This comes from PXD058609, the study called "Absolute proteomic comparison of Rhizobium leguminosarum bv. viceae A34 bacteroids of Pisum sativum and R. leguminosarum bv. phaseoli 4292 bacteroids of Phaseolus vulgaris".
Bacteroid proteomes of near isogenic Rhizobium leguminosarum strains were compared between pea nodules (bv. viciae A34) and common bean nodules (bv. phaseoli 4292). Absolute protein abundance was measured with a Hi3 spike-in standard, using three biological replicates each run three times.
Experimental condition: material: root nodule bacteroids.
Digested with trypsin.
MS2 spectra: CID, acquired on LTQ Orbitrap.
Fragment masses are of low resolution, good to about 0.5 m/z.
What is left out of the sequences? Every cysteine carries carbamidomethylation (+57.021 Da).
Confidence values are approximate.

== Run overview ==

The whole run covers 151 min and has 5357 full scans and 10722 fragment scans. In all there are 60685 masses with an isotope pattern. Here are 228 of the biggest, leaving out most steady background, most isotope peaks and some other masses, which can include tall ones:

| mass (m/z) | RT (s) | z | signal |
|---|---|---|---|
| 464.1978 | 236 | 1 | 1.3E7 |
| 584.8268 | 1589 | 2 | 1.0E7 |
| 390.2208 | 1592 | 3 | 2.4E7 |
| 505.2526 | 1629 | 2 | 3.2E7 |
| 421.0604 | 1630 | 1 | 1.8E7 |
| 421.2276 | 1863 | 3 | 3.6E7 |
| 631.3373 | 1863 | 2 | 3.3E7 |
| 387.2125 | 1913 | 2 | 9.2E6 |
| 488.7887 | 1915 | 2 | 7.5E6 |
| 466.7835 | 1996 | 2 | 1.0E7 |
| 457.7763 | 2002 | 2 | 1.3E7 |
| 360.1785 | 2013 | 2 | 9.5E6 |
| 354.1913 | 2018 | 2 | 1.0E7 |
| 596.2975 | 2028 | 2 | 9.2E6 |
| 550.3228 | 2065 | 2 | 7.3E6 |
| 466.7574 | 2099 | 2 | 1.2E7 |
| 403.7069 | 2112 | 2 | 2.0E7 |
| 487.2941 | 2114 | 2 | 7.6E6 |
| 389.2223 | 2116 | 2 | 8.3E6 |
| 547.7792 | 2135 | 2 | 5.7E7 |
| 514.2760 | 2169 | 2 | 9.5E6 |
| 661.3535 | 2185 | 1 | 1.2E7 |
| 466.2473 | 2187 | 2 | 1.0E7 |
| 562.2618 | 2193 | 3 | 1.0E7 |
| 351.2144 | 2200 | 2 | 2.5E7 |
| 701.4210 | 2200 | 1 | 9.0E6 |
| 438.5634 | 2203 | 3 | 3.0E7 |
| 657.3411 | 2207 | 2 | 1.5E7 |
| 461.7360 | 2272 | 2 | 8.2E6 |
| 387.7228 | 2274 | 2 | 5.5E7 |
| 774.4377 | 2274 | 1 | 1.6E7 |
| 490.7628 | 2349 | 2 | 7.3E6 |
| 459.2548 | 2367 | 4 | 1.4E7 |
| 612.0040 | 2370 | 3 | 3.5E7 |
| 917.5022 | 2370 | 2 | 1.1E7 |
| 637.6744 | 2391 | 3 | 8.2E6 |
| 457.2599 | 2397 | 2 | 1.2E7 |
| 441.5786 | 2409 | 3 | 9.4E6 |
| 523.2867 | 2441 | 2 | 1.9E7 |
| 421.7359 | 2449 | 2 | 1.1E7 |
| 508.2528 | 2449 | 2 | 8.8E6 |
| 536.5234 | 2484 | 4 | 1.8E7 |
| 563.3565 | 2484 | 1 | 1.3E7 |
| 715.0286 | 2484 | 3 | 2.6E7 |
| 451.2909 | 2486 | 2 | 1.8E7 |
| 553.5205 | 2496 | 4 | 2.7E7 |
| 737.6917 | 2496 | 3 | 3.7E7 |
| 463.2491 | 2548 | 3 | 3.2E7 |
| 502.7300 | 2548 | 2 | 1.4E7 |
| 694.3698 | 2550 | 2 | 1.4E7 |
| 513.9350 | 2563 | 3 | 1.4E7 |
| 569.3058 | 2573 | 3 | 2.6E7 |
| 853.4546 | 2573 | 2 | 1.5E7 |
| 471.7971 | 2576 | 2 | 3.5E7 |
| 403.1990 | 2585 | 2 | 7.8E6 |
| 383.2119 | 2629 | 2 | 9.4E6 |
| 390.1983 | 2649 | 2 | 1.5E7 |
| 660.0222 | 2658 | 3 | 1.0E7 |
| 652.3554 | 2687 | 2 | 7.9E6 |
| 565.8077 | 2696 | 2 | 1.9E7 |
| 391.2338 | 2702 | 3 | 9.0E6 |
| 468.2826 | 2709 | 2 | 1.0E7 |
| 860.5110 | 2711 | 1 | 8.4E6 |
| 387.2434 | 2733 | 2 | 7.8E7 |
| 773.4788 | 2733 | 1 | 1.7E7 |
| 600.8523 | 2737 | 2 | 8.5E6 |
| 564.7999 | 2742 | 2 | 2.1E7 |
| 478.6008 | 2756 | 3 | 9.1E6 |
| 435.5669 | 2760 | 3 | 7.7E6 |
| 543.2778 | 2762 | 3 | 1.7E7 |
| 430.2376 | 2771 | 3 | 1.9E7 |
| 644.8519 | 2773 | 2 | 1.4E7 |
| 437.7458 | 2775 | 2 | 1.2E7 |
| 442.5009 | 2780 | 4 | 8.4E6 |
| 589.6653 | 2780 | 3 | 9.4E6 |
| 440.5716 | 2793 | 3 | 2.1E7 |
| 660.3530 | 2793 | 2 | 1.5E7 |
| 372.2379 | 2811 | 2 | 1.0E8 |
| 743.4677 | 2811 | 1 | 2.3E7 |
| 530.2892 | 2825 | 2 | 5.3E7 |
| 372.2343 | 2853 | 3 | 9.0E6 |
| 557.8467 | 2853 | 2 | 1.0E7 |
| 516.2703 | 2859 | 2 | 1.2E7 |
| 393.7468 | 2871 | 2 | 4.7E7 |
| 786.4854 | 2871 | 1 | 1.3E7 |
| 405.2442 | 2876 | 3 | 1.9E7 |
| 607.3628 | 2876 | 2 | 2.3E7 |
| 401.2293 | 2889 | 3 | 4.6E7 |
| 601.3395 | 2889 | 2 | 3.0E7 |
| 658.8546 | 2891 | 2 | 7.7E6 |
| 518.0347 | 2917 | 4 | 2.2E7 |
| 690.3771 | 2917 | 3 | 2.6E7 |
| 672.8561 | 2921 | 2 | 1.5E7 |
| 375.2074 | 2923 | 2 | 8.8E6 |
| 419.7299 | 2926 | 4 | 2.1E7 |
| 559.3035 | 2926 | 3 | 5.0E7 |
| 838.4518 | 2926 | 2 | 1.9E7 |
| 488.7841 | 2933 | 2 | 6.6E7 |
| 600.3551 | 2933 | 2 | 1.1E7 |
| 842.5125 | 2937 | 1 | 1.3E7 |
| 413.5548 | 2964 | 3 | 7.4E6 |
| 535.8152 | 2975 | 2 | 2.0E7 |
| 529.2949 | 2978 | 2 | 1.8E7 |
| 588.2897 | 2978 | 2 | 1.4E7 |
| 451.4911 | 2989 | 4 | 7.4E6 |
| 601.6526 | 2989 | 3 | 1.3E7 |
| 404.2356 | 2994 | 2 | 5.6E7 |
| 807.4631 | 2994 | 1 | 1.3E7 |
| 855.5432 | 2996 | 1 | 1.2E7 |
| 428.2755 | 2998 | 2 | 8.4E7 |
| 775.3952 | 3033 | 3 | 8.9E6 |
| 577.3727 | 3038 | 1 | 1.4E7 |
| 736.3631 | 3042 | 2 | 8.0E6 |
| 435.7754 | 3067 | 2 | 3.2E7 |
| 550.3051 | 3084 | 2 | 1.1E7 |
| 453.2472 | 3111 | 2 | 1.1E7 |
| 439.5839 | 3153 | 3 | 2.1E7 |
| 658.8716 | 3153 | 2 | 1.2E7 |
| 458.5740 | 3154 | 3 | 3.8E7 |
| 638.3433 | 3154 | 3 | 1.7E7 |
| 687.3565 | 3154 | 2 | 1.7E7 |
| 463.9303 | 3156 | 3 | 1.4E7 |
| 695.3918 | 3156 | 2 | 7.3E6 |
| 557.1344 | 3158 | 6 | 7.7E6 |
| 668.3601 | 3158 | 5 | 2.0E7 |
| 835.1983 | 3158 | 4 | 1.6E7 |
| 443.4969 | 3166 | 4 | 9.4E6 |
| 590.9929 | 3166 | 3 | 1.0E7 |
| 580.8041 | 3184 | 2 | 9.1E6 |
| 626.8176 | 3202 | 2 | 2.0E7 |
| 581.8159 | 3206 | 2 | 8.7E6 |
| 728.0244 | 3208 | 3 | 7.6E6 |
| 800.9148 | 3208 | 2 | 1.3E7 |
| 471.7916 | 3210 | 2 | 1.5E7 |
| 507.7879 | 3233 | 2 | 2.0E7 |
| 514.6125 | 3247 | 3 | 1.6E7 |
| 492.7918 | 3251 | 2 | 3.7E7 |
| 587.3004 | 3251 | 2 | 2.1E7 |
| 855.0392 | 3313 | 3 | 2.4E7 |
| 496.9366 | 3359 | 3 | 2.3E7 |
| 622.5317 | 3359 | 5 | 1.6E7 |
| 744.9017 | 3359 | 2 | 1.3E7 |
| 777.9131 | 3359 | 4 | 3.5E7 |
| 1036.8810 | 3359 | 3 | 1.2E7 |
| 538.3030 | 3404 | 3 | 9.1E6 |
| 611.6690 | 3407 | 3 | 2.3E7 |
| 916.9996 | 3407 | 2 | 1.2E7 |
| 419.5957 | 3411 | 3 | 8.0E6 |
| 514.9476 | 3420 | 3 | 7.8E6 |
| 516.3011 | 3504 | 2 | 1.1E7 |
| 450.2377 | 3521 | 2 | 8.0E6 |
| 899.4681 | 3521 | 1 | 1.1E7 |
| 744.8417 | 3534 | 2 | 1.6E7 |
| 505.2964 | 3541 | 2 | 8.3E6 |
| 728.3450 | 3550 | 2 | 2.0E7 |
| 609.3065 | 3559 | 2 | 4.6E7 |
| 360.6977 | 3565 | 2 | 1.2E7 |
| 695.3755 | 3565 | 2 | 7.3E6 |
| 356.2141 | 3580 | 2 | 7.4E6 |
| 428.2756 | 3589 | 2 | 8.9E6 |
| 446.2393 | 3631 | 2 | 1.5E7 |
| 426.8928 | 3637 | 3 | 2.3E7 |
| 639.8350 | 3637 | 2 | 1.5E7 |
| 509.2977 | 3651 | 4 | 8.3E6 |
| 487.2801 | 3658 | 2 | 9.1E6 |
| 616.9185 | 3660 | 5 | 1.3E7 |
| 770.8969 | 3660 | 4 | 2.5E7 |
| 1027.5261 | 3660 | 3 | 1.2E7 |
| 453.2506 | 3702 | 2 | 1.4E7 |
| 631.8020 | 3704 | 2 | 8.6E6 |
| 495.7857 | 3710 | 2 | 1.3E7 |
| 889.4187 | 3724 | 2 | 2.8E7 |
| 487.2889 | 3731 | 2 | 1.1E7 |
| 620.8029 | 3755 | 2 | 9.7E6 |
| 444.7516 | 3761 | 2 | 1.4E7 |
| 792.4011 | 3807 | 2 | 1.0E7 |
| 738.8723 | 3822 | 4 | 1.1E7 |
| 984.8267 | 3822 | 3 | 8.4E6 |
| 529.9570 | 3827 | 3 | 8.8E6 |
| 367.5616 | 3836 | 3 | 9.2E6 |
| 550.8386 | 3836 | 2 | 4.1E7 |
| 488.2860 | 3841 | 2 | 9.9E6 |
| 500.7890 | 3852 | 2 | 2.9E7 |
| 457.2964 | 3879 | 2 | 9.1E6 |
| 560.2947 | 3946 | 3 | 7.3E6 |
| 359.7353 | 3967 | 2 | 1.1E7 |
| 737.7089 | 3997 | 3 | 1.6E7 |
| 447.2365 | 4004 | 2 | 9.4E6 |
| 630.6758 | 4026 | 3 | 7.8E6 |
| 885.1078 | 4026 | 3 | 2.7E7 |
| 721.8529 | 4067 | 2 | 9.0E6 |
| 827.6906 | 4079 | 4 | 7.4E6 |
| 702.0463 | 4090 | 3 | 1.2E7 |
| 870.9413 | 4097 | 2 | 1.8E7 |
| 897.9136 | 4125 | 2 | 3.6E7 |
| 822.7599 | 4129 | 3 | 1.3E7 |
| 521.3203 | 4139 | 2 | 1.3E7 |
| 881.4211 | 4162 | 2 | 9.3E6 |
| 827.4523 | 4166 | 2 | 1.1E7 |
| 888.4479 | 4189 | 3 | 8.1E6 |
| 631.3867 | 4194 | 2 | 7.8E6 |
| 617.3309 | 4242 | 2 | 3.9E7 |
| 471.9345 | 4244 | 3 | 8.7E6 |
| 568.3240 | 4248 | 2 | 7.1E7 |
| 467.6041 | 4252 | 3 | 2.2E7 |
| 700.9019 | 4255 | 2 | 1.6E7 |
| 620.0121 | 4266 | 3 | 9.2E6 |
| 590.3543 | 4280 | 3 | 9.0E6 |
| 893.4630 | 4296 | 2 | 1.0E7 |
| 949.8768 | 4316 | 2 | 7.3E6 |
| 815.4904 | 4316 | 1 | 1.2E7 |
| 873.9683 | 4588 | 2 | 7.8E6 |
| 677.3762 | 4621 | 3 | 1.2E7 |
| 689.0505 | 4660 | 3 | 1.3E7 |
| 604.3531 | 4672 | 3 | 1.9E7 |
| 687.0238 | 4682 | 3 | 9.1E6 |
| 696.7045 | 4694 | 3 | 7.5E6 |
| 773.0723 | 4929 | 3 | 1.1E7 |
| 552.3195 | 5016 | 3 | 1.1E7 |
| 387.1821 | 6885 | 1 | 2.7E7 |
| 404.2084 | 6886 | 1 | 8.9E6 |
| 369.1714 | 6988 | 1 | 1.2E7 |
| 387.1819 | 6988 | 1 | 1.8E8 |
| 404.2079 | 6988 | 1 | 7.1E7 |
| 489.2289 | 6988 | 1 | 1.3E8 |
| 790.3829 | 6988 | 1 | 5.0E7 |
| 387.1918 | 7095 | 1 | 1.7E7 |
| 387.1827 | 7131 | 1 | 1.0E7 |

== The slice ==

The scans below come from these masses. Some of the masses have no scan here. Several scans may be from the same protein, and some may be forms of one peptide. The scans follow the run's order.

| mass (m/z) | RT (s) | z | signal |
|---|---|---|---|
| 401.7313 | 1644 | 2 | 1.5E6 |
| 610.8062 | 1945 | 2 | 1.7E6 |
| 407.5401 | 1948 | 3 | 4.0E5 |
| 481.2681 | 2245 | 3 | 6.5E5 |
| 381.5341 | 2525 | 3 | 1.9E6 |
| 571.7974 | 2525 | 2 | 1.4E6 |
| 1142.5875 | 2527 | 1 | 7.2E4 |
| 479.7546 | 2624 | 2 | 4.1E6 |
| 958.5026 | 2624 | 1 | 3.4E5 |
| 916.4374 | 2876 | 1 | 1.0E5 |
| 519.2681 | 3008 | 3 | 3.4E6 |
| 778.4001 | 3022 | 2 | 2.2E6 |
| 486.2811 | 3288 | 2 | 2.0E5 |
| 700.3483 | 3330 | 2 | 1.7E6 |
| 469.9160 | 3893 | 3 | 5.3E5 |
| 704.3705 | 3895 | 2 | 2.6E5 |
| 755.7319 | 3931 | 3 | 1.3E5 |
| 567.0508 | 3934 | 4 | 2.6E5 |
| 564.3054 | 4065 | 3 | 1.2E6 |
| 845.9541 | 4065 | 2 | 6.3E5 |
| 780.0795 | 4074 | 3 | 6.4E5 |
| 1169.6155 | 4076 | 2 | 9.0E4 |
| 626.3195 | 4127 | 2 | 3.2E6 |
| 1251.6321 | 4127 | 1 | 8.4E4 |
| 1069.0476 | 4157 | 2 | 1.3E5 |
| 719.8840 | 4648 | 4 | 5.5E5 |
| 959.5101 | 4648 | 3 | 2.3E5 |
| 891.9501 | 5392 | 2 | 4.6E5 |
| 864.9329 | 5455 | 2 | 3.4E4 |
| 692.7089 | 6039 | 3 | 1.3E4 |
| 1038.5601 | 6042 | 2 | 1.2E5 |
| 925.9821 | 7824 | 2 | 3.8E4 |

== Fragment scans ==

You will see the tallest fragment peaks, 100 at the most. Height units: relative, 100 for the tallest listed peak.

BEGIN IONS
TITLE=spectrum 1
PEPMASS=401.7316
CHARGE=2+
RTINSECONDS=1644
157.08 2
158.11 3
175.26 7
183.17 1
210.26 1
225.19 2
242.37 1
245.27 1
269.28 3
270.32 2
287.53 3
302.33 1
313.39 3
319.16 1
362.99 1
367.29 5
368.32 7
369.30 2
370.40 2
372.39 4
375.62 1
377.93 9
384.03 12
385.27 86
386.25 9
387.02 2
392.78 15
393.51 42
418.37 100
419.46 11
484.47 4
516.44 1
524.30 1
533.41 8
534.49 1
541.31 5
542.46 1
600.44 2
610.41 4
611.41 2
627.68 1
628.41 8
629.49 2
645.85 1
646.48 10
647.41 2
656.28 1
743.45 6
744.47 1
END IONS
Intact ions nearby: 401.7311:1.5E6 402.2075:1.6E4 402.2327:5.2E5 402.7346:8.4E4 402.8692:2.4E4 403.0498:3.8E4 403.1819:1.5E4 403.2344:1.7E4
Suggested sequence: RIDVGSR (confidence 99%)
What each peak is:
158.11,y1-NH3
175.26,y1
270.32,b2
367.29,b3-H2O
368.32,b3-NH3
369.30,b3-NH3 M+1
385.27,b3
386.25,b3 M+1
392.78,parent-H2O^2
418.37,y4
419.46,y4 M+1
484.47,b4
533.41,y5
534.49,y5 M+1
541.31,b5
542.46,b5 M+1
610.41,b6-H2O
628.41,b6
646.48,y6
647.41,y6 M+1

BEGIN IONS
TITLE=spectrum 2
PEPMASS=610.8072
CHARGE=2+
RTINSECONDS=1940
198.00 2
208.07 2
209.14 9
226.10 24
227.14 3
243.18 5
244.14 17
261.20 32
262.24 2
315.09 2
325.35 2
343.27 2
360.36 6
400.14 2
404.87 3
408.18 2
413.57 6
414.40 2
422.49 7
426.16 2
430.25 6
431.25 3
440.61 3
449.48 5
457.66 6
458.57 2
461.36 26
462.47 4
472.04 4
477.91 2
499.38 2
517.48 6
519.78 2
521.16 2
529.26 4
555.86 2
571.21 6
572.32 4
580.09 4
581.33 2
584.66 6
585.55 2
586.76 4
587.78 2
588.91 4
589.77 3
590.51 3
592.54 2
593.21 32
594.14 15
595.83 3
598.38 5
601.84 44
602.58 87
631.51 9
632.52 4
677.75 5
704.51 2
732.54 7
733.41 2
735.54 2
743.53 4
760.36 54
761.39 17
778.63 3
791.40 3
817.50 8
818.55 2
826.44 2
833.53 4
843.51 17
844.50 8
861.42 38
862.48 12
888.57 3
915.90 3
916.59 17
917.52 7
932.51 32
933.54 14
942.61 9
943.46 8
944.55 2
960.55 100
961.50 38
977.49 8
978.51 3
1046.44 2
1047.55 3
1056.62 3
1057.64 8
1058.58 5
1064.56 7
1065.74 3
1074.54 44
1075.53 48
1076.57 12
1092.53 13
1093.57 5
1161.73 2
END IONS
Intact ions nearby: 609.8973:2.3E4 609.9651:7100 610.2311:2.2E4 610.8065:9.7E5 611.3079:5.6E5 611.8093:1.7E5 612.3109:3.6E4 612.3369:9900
Suggested sequence: RSWSNETVNK (confidence 99%)
What each peak is:
226.10,b2-H2O
243.18,y2-H2O
244.14,b2
261.20,y2
343.27,y3-NH3
360.36,y3
430.25,b3
461.36,y4
462.47,y4 M+1
499.38,b4-H2O
601.84,parent-H2O^2
631.51,b5
632.52,b5 M+1
760.36,b6
761.39,b6 M+1
791.40,y7
843.51,b7-H2O
844.50,b7-H2O M+1
861.42,b7
862.48,b7 M+1
942.61,b8-H2O
960.55,b8
961.50,b8 M+1
977.49,y8
978.51,y8 M+1
1047.55,y9-NH3
1056.62,b9-H2O
1064.56,y9
1065.74,y9 M+1
1074.54,b9

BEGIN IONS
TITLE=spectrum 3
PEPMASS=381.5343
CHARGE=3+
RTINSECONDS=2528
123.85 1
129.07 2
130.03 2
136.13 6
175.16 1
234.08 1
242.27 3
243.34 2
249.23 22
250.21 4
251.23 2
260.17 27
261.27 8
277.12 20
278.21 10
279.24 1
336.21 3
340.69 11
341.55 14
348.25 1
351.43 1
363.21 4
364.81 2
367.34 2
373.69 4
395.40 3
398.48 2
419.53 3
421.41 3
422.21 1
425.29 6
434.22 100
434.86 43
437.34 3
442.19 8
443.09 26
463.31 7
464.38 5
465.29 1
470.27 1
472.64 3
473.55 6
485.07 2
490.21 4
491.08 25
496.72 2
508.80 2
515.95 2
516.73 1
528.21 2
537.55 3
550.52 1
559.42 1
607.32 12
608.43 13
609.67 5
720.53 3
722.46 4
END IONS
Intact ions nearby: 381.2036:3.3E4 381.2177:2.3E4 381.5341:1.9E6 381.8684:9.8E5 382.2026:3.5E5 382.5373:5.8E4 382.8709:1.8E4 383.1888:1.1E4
Suggested sequence: YLADAHPDIK (confidence 99%)
What each peak is:
242.27,y2-H2O
249.23,a2
260.17,y2
277.12,b2
336.21,b6^2
340.69,y6^2
398.48,y7^2
434.22,y8^2
442.19,b8^2
463.31,b4

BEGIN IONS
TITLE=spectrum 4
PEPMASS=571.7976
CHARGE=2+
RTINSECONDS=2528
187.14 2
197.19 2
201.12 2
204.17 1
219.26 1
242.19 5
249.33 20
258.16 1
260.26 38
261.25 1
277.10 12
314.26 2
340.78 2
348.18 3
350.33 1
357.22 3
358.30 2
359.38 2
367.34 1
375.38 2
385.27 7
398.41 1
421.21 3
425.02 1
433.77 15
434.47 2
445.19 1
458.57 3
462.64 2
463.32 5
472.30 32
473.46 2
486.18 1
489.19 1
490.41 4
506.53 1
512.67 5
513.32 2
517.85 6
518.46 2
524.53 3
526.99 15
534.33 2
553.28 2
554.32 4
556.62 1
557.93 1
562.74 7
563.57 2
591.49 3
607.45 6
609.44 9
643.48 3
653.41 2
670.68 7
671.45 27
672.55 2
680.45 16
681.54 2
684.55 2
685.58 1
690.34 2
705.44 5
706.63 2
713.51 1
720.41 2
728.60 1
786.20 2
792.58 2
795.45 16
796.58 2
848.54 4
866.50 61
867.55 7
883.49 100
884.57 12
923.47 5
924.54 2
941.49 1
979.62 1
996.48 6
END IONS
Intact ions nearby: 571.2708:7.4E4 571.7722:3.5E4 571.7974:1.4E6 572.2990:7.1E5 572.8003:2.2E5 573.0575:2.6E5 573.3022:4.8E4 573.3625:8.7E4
Same neutral mass as scan 3, at another charge and at about the same time. Shared peaks include scan 3's b2, b4, y2 and y8^2.
Suggested sequence: YLADAHPDIK (confidence 99%)
What each peak is:
242.19,y2-H2O
249.33,a2
260.26,y2
277.10,b2
348.18,b3
357.22,y3-H2O
433.77,y8^2
463.32,b4
472.30,y4
473.46,y4 M+1
534.33,b5
609.44,y5
653.41,b6-H2O
671.45,b6
672.55,b6 M+1
680.45,y6
681.54,y6 M+1
795.45,y7
796.58,y7 M+1
848.54,y8-H2O
866.50,y8
867.55,y8 M+1
883.49,b8
884.57,b8 M+1
996.48,b9

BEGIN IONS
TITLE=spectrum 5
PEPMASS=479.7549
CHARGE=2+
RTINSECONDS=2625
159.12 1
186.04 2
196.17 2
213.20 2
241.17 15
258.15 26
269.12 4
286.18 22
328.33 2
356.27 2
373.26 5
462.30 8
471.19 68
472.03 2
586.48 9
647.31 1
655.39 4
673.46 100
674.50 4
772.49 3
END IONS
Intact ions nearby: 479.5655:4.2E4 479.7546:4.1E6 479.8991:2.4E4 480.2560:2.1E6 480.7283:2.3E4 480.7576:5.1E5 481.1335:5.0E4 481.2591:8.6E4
Suggested sequence: WVSPEAAAK (confidence 90%)
What each peak is:
258.15,a2
269.12,b2-NH3
286.18,b2
373.26,b3
471.19,parent-H2O^2
586.48,y6
655.39,y7-H2O
673.46,y7
674.50,y7 M+1
772.49,y8

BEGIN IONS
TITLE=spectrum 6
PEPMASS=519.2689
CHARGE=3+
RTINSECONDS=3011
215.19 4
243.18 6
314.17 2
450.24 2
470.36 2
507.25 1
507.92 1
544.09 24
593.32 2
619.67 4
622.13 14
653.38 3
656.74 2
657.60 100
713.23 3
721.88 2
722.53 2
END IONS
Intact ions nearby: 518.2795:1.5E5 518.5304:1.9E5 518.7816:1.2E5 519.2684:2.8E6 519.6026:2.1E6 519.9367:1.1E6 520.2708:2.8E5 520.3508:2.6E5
Suggested sequence: LEAGVPNDAAEWKR (confidence 90%)
What each peak is:
215.19,a2
243.18,b2
314.17,b3
470.36,b5
544.09,y9^2
622.13,y11^2
657.60,y12^2
721.88,y13^2

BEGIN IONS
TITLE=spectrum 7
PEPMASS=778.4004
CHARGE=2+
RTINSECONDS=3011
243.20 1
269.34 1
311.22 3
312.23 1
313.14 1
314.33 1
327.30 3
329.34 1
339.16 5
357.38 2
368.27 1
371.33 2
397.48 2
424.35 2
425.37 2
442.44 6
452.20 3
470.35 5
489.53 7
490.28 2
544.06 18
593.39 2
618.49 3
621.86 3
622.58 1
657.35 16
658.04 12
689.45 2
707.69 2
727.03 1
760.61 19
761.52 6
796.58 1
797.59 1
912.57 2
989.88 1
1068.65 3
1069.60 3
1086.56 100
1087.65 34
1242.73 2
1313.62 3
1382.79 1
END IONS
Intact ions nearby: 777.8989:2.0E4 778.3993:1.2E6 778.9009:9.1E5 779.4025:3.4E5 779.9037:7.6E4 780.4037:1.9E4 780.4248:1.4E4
Same neutral mass as scan 6, in a different charge state and at about the same time. Shared peaks include scan 6's b5, y9^2, y11^2 and y12^2.
Suggested sequence: LEAGVPNDAAEWKR (confidence 99%)
What each peak is:
442.44,a5
452.20,b5-H2O
470.35,b5
489.53,y3
544.06,y9^2
618.49,y4
621.86,y11^2
657.35,y12^2
689.45,y5
760.61,y6
761.52,y6 M+1
1068.65,y9-H2O
1069.60,y9-NH3
1086.56,y9
1087.65,y9 M+1
1242.73,y11
1313.62,y12

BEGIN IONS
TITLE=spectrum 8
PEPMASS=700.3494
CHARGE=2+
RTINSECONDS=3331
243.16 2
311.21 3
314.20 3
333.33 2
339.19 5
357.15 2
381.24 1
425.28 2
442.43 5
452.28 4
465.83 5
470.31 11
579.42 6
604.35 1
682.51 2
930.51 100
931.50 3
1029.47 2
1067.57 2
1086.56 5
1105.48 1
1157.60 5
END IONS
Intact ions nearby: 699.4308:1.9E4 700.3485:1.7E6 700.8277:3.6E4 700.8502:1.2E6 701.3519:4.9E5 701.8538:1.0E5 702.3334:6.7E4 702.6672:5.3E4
Relative to scan 6, this peptide measures about 156.10 Da lighter. The peaks in common include scan 6's b2, b3 and b5. Moved by the same mass, divided by the ion's charge: that scan's y9^2 to 465.83 (y8^2 here), y12^2 to 579.42 (y11^2 here).
Suggested sequence: LEAGVPNDAAEWK (confidence 99%)
What each peak is:
243.16,b2
314.20,b3
442.43,a5
452.28,b5-H2O
465.83,y8^2
470.31,b5
579.42,y11^2
604.35,y5
930.51,y8
931.50,y8 M+1
1067.57,b11
1086.56,y10
1157.60,y11

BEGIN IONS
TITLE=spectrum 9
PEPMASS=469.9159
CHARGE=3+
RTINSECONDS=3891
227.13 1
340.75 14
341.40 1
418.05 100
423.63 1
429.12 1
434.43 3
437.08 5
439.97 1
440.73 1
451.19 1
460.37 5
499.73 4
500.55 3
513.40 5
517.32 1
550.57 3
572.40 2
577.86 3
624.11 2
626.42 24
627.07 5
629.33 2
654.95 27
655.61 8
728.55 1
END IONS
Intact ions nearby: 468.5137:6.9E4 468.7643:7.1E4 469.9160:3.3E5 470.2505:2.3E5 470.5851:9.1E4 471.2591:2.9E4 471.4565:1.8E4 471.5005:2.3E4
Suggested sequence: VGPEVMDYLTKR (confidence 99%)
What each peak is:
340.75,y5^2
418.05,y10^3
513.40,y8^2
577.86,y9^2
626.42,y10^2
654.95,y11^2

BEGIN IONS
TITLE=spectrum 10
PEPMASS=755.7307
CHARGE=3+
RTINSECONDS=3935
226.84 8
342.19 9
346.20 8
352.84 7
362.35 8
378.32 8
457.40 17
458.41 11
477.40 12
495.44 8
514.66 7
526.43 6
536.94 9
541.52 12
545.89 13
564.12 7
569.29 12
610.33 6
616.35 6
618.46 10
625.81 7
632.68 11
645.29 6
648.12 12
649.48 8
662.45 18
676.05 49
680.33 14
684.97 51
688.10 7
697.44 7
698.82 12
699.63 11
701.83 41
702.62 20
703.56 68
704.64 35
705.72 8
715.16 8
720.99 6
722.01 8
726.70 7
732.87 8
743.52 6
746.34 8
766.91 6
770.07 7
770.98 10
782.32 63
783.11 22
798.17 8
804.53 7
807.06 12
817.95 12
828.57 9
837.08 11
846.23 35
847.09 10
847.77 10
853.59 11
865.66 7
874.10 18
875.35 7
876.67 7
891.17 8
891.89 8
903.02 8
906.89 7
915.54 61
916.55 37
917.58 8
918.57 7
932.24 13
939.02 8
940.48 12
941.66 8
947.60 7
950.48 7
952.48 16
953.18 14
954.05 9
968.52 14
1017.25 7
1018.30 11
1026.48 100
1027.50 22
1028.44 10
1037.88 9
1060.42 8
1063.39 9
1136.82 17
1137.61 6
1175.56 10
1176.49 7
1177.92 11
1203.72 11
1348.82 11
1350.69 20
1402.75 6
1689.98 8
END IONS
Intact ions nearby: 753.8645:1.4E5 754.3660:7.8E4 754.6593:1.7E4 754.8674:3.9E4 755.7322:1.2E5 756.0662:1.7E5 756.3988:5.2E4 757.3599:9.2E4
Suggested sequence: TIGDVLKHPELFPDPEDSKK (confidence 98%)
What each peak is:
362.35,y3
477.40,y4
536.94,b10-H2O^2
545.89,b10^2
676.05,b12^2
701.83,y12^2
703.56,y6
704.64,y6 M+1
770.07,y13^2
782.32,b14^2
915.54,y8
916.55,y8 M+1
940.48,y16^2
952.48,b17^2
1017.25,y18-H2O^2
1026.48,y18^2
1060.42,b19^2
1175.56,y10
1176.49,y10 M+1
1203.72,b11
1350.69,b12

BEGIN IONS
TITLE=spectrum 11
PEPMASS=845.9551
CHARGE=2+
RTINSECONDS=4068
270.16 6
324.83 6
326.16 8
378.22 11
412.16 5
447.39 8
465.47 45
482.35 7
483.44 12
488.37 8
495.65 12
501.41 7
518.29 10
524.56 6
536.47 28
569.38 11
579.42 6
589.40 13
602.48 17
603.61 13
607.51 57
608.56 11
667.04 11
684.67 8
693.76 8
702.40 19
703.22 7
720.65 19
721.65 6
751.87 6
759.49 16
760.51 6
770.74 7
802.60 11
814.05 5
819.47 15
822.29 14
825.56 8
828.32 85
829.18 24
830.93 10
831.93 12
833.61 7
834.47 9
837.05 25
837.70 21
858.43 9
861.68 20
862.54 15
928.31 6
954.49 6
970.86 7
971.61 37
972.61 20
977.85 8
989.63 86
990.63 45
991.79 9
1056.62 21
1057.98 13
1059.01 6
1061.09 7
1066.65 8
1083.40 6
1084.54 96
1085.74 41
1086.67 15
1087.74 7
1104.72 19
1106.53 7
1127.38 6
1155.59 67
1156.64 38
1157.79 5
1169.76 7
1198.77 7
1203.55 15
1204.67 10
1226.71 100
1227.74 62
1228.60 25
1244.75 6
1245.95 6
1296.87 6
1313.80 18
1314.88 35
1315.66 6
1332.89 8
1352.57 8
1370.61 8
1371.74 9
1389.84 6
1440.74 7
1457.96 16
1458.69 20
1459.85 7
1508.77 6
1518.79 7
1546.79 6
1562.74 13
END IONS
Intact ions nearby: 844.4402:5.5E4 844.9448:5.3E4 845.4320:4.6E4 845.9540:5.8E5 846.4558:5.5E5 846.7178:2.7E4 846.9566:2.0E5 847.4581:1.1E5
Suggested sequence: SSLAEVDRLLAASGSSK (confidence 99%)
What each peak is:
270.16,b3-H2O
378.22,y4
447.39,y5-H2O
465.47,y5
488.37,b5
495.65,y10^2
518.29,y6-H2O
536.47,y6
569.38,b6-H2O
589.40,y7-H2O
602.48,y12^2
607.51,y7
608.56,y7 M+1
667.04,y13^2
702.40,b7
703.22,b7 M+1
720.65,y8
721.65,y8 M+1
802.60,y16^2
833.61,y9
837.05,parent-H2O^2
858.43,b8
954.49,b9-NH3
971.61,b9
972.61,b9 M+1
989.63,y10
990.63,y10 M+1
1066.65,b10-H2O
1084.54,b10
1085.74,b10 M+1
1104.72,y11
1155.59,b11
1156.64,b11 M+1
1198.77,a12
1203.55,y12
1204.67,y12 M+1
1226.71,b12
1227.74,b12 M+1
1296.87,b13-NH3
1313.80,b13
1332.89,y13
1440.74,b15-NH3
1457.96,b15

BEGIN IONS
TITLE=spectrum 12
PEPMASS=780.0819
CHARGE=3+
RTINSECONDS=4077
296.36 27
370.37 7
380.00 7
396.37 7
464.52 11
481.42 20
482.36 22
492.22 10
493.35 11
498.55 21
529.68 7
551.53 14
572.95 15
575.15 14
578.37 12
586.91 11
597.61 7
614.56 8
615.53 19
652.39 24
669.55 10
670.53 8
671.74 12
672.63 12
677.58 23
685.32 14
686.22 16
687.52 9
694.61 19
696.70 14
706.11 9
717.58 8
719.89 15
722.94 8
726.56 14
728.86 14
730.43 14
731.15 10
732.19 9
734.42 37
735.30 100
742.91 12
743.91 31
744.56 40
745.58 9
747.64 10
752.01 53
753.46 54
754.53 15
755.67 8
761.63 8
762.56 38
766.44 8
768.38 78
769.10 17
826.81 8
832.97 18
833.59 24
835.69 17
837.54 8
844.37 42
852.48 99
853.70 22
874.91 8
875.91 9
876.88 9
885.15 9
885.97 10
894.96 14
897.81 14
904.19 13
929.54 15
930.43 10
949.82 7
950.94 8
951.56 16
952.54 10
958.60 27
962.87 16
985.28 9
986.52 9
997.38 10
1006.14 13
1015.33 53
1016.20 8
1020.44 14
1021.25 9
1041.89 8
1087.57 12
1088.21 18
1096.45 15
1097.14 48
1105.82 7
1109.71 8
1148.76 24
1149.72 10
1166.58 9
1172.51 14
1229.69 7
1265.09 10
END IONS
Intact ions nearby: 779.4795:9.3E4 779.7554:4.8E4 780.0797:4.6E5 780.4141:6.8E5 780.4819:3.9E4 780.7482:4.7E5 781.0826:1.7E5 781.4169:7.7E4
Suggested sequence: KGAIYNGPQGWGGTVVTTQLYK (confidence 99%)
What each peak is:
370.37,b4
551.53,y4
586.91,b11^2
615.53,b12^2
652.39,y5
694.61,b14^2
743.91,b15^2
753.46,y6
754.53,y6 M+1
844.37,b17^2
852.48,y7
929.54,b9
930.43,b9 M+1
951.56,y8
952.54,y8 M+1
958.60,b19^2 or a10
985.28,y18^2
1015.33,b20^2
1041.89,y19^2
1105.82,y21^2
1109.71,y10
1166.58,y11
1172.51,b11
1229.69,b12

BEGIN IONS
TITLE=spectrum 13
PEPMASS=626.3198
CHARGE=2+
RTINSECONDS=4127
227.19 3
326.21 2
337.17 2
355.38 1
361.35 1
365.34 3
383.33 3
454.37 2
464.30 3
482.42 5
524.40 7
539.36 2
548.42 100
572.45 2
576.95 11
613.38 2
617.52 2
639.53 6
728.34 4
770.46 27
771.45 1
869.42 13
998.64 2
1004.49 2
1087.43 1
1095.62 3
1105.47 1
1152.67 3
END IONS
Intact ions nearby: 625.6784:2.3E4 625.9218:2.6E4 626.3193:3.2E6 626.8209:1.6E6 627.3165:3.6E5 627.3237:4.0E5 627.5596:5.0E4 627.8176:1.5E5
Suggested sequence: VGPEVMDYLTK (confidence 99%)
What each peak is:
361.35,y3
365.34,b4-H2O
383.33,b4
464.30,b5-H2O
482.42,b5
524.40,y4
548.42,y9^2
576.95,y10^2
613.38,b6
617.52,parent-H2O^2
639.53,y5
728.34,b7
770.46,y6
771.45,y6 M+1
869.42,y7
998.64,y8
1004.49,b9
1095.62,y9
1152.67,y10

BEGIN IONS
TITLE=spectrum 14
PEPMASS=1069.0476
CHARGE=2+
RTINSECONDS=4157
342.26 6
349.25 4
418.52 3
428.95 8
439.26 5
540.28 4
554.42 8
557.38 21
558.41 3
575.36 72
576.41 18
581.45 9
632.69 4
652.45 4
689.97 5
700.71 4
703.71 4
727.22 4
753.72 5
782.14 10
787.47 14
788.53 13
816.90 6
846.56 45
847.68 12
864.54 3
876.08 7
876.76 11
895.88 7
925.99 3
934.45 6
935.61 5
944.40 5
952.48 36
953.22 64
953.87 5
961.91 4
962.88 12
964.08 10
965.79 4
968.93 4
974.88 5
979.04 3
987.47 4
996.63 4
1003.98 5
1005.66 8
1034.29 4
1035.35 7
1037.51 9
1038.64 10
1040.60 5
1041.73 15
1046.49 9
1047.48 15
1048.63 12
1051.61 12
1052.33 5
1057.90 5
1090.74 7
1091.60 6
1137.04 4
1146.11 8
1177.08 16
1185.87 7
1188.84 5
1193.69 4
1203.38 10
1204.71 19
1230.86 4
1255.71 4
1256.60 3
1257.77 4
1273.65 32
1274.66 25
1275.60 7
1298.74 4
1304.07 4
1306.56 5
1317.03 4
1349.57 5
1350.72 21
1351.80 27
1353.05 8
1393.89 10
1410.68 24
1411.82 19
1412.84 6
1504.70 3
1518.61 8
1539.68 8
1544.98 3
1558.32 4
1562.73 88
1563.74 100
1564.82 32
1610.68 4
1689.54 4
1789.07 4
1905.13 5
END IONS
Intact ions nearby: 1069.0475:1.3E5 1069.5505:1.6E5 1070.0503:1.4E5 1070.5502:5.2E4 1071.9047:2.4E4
Against scan 10, this peptide measures about 128.09 Da lighter. Shared peaks include scan 10's b12, b14^2 and b17^2. Moved by the same mass, divided by the ion's charge: that scan's y4 to 349.25 (y3 here), y6 to 575.36 (y5 here), y8 to 787.47 (y7 here), y10 to 1047.48 (y9 here), y16^2 to 876.08 (y15^2 here).
Suggested sequence: TIGDVLKHPELFPDPEDSK (confidence 99%)
What each peak is:
349.25,y3
557.38,y5-H2O
558.41,y5-H2O M+1
575.36,y5
576.41,y5 M+1
581.45,b6-H2O
782.14,b14^2
787.47,y7
846.56,b8-H2O
847.68,b8-H2O M+1
864.54,b8
876.08,y15^2
934.45,y8
952.48,b17^2
1047.48,y9
1048.63,y9 M+1
1090.74,b10
1091.60,b10 M+1
1273.65,y11
1274.66,y11 M+1
1350.72,b12
1410.68,y12
1411.82,y12 M+1
1544.98,b14-H2O
1562.73,b14
1563.74,b14 M+1
1789.07,b16

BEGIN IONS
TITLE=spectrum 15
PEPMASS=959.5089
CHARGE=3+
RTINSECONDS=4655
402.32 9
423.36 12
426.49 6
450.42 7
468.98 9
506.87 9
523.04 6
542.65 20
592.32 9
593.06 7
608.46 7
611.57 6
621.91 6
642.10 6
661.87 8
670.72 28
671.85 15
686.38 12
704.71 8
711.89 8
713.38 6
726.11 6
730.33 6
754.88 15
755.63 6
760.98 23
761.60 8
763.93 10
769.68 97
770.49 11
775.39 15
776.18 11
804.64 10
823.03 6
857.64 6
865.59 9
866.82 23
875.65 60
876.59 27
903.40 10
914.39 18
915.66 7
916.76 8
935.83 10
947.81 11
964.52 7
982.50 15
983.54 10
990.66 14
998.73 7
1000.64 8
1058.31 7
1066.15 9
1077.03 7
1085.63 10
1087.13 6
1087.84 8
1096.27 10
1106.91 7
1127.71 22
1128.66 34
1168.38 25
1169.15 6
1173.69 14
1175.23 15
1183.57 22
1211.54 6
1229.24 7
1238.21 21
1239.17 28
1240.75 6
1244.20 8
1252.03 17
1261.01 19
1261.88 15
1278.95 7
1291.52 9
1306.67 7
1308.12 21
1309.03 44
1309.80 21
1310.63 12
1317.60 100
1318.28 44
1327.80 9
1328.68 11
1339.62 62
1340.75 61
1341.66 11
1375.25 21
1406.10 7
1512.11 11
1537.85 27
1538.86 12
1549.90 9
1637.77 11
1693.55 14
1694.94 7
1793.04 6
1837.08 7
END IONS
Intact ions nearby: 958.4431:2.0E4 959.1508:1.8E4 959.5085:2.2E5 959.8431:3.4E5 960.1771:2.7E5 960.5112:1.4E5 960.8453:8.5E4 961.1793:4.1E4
Suggested sequence: KGTDEGRIVQVGSPLPDGGVQGWWIPK (confidence 99%)
What each peak is:
542.65,b10^2
592.32,b11^2
763.93,y21^3
769.68,b15^2
775.39,y14^2
875.65,b17^2
914.39,y7
982.50,b20^2
1173.69,y22^2
1183.57,b11
1229.24,y23-H2O^2
1238.21,y23^2
1240.75,b12
1261.01,b24^2
1308.12,b25-H2O^2
1317.60,b25^2
1339.62,y12
1340.75,y12 M+1
1537.85,b15
1538.86,b15 M+1
1549.90,y14
1793.04,y17

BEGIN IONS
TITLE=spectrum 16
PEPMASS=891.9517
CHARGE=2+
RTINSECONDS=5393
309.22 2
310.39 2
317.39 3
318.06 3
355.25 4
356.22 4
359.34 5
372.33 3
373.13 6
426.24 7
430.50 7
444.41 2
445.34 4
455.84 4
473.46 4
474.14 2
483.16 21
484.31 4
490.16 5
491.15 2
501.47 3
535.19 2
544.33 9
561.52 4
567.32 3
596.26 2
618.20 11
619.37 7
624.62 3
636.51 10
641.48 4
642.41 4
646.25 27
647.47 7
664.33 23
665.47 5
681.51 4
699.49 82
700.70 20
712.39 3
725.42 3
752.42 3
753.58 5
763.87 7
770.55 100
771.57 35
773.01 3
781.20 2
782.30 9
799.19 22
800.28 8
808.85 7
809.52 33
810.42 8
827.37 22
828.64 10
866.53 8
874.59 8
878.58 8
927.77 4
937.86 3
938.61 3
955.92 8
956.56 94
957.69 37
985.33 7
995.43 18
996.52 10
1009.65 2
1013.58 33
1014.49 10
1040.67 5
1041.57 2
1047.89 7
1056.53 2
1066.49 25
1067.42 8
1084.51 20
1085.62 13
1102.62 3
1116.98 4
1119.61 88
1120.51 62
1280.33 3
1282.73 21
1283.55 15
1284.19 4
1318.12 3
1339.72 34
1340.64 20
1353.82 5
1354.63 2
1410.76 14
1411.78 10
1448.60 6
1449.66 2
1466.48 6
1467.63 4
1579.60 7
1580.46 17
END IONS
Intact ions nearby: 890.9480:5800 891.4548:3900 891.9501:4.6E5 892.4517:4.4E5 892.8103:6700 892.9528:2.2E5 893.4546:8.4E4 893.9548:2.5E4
Suggested sequence: EGWAGYYWAPTALLGK (confidence 99%)
What each peak is:
317.39,y3
355.25,b3-H2O
373.13,b3
426.24,b4-H2O
483.16,b5-H2O
501.47,y5
646.25,b6-H2O
664.33,b6
665.47,b6 M+1
681.51,y7-H2O
699.49,y7
752.42,y8-H2O
753.58,y8-NH3
770.55,y8
771.57,y8 M+1
799.19,y14^2
827.37,b7
938.61,y9-H2O
956.56,y9
957.69,y9 M+1
995.43,b8-H2O
996.52,b8-H2O M+1
1013.58,b8
1014.49,b8 M+1
1056.53,a9
1066.49,b9-H2O
1067.42,b9-H2O M+1
1084.51,b9
1085.62,b9 M+1
1102.62,y10-NH3
1119.61,y10
1120.51,y10 M+1
1282.73,y11
1283.55,y11 M+1
1339.72,y12
1340.64,y12 M+1
1410.76,y13
1411.78,y13 M+1

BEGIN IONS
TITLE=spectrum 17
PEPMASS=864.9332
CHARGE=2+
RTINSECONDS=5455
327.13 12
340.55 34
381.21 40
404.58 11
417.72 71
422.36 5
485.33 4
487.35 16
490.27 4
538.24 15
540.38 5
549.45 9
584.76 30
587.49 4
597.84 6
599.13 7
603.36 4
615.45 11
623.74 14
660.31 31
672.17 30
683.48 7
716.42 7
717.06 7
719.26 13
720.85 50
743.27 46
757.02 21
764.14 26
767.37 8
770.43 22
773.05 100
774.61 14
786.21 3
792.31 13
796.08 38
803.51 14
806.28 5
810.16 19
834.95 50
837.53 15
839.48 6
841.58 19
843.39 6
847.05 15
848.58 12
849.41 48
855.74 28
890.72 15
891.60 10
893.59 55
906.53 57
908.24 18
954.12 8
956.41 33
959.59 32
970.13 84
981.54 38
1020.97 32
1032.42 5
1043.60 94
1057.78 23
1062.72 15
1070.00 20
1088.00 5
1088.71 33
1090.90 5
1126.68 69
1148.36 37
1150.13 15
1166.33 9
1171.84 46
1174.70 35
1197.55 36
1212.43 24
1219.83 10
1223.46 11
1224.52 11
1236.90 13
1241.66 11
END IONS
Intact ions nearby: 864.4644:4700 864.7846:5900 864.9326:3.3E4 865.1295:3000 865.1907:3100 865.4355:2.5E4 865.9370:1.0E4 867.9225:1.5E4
Suggested sequence: MASEIAGLDAFEIFSK (confidence 99%)
What each peak is:
381.21,y3
603.36,b6
660.31,b7
720.85,y13^2
764.14,y14^2
770.43,y6
841.58,y7
855.74,parent-H2O^2
956.41,y8
959.59,b10
1126.68,y10
1197.55,y11

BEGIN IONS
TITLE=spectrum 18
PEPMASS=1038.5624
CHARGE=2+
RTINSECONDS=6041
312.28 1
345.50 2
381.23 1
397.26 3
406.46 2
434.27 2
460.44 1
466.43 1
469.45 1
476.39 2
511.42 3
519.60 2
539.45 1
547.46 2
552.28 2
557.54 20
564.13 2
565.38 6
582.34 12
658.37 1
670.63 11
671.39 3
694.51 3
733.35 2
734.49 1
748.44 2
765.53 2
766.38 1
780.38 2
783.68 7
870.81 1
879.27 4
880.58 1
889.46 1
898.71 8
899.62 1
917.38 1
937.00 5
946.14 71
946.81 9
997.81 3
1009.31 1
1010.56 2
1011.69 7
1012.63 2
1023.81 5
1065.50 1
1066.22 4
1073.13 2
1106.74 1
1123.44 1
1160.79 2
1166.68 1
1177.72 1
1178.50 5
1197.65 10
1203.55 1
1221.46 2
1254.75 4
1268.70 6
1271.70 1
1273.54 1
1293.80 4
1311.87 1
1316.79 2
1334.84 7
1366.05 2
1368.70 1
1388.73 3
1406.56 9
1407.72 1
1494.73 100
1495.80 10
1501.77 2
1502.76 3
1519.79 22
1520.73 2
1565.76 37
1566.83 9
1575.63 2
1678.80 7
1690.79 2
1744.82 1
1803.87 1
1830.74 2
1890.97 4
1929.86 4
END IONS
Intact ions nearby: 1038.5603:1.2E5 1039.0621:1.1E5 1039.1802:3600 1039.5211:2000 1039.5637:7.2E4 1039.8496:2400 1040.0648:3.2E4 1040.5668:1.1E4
Suggested sequence: GQPDIAPEAWIDLLPDVVK (confidence 99%)
What each peak is:
511.42,b5
557.54,y5
565.38,b6-NH3
582.34,b6
670.63,y6
879.27,b9
898.71,y8
899.62,y8 M+1
937.00,y17-H2O^2
946.14,y17^2
1011.69,y9
1012.63,y9 M+1
1178.50,b11
1197.65,y10
1268.70,y11
1293.80,b12
1388.73,b13-H2O
1406.56,b13
1407.72,b13 M+1
1494.73,y13
1495.80,y13 M+1
1502.76,b14-NH3
1519.79,b14
1520.73,b14 M+1
1565.76,y14
1566.83,y14 M+1
1678.80,y15
1890.97,y17
1929.86,b18

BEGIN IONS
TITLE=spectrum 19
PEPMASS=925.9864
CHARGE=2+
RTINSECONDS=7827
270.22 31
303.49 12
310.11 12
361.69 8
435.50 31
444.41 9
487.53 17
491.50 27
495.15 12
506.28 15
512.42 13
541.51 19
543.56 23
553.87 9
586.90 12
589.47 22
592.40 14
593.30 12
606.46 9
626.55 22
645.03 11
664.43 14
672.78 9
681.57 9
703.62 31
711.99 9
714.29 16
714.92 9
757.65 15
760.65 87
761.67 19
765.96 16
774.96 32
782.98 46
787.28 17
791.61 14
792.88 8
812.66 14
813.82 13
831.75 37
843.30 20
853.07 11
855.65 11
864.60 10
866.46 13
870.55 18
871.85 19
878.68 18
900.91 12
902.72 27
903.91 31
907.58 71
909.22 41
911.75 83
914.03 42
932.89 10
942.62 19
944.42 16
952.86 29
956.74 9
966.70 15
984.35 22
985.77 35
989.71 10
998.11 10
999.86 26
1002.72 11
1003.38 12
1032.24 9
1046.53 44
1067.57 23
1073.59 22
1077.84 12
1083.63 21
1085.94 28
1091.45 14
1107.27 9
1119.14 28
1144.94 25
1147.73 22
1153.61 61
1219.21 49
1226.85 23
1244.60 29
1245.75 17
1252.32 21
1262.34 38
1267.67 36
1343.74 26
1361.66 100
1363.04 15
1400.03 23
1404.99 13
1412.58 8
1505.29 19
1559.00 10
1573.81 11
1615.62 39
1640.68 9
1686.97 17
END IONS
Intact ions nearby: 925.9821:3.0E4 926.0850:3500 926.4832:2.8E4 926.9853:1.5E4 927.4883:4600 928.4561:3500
Suggested sequence: AGFTLVDTGSAAGLDGSIAK (confidence 90%)
What each peak is:
589.47,b6
681.57,y15^2
703.62,y7
760.65,y8
761.67,y8 M+1
831.75,y9
902.72,y10
989.71,y11
1002.72,b11-H2O
1046.53,y12
1147.73,y13
1361.66,y15
1559.00,y17-NH3
1686.97,b19-H2O

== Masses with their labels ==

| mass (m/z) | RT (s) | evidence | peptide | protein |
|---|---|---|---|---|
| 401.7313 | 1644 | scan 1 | RIDVGSR | RidA family protein (A0A444I936) |
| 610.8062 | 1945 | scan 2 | RSWSNETVNK | Substrate binding domain of ABC-type glycine betaine transport system family protein (A0A2Z4YQJ0) |
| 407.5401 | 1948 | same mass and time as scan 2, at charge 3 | RSWSNETVNK | Substrate binding domain of ABC-type glycine betaine transport system family protein (A0A2Z4YQJ0) |
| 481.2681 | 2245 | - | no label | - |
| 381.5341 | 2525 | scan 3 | YLADAHPDIK | Substrate binding domain of ABC-type glycine betaine transport system family protein (A0A2Z4YQJ0) |
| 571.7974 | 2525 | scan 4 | YLADAHPDIK | Substrate binding domain of ABC-type glycine betaine transport system family protein (A0A2Z4YQJ0) |
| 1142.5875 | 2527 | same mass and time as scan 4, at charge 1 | YLADAHPDIK | Substrate binding domain of ABC-type glycine betaine transport system family protein (A0A2Z4YQJ0) |
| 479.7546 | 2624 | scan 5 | WVSPEAAAK | Substrate binding domain of ABC-type glycine betaine transport system family protein (A0A2Z4YQJ0) |
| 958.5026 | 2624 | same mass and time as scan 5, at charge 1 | WVSPEAAAK | Substrate binding domain of ABC-type glycine betaine transport system family protein (A0A2Z4YQJ0) |
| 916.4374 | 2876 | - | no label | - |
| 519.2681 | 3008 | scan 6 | LEAGVPNDAAEWKR | Substrate binding domain of ABC-type glycine betaine transport system family protein (A0A2Z4YQJ0) |
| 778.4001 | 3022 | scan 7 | LEAGVPNDAAEWKR | Substrate binding domain of ABC-type glycine betaine transport system family protein (A0A2Z4YQJ0) |
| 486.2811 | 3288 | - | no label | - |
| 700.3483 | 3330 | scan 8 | LEAGVPNDAAEWK | Substrate binding domain of ABC-type glycine betaine transport system family protein (A0A2Z4YQJ0) |
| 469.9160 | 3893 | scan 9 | VGPEVMDYLTKR | Substrate binding domain of ABC-type glycine betaine transport system family protein (A0A2Z4YQJ0) |
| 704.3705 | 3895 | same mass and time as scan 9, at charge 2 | VGPEVMDYLTKR | Substrate binding domain of ABC-type glycine betaine transport system family protein (A0A2Z4YQJ0) |
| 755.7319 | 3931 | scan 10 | TIGDVLKHPELFPDPEDSKK | Substrate binding domain of ABC-type glycine betaine transport system family protein (A0A2Z4YQJ0) |
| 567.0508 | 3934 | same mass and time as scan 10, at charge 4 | TIGDVLKHPELFPDPEDSKK | Substrate binding domain of ABC-type glycine betaine transport system family protein (A0A2Z4YQJ0) |
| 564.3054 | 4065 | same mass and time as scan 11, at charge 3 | SSLAEVDRLLAASGSSK | RidA family protein (A0A444I936) |
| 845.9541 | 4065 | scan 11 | SSLAEVDRLLAASGSSK | RidA family protein (A0A444I936) |
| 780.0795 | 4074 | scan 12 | KGAIYNGPQGWGGTVVTTQLYK | Substrate binding domain of ABC-type glycine betaine transport system family protein (A0A2Z4YQJ0) |
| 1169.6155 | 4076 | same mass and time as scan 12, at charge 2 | KGAIYNGPQGWGGTVVTTQLYK | Substrate binding domain of ABC-type glycine betaine transport system family protein (A0A2Z4YQJ0) |
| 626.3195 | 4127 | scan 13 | VGPEVMDYLTK | Substrate binding domain of ABC-type glycine betaine transport system family protein (A0A2Z4YQJ0) |
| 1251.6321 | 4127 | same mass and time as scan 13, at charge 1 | VGPEVMDYLTK | Substrate binding domain of ABC-type glycine betaine transport system family protein (A0A2Z4YQJ0) |
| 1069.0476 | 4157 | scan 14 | TIGDVLKHPELFPDPEDSK | Substrate binding domain of ABC-type glycine betaine transport system family protein (A0A2Z4YQJ0) |
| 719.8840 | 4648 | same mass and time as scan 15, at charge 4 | KGTDEGRIVQVGSPLPDGGVQGWWIPK | Substrate binding domain of ABC-type glycine betaine transport system family protein (A0A2Z4YQJ0) |
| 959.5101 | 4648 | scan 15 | KGTDEGRIVQVGSPLPDGGVQGWWIPK | Substrate binding domain of ABC-type glycine betaine transport system family protein (A0A2Z4YQJ0) |
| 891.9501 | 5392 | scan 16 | EGWAGYYWAPTALLGK | Substrate binding domain of ABC-type glycine betaine transport system family protein (A0A2Z4YQJ0) |
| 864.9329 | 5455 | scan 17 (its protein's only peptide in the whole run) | MASEIAGLDAFEIFSK | Cysteine desufuration protein SufE (A0A154I8S6) (rests on one peptide) |
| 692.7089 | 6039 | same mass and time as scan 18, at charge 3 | GQPDIAPEAWIDLLPDVVK | Substrate binding domain of ABC-type glycine betaine transport system family protein (A0A2Z4YQJ0) |
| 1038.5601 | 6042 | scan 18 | GQPDIAPEAWIDLLPDVVK | Substrate binding domain of ABC-type glycine betaine transport system family protein (A0A2Z4YQJ0) |
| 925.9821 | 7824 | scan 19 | AGFTLVDTGSAAGLDGSIAK | Substrate binding domain of ABC-type glycine betaine transport system family protein (A0A2Z4YQJ0) |

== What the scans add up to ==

- Scans 1 and 11: 2 peptides of RidA family protein (GUK36_08980, A0A444I936). These scans cover residues 5-11 and 40-56 of its 114 residues.
- Scans 2, 3, 4, 5, 6, 7, 8, 9, 10, 12, 13, 14, 15, 16, 18 and 19: 14 peptides of Substrate binding domain of ABC-type glycine betaine transport system family protein (DLJ82_5317, A0A2Z4YQJ0). These scans cover residues 76-172, 179-198, 204-219, 225-238, 270-290 and 320-328 of its 333 residues.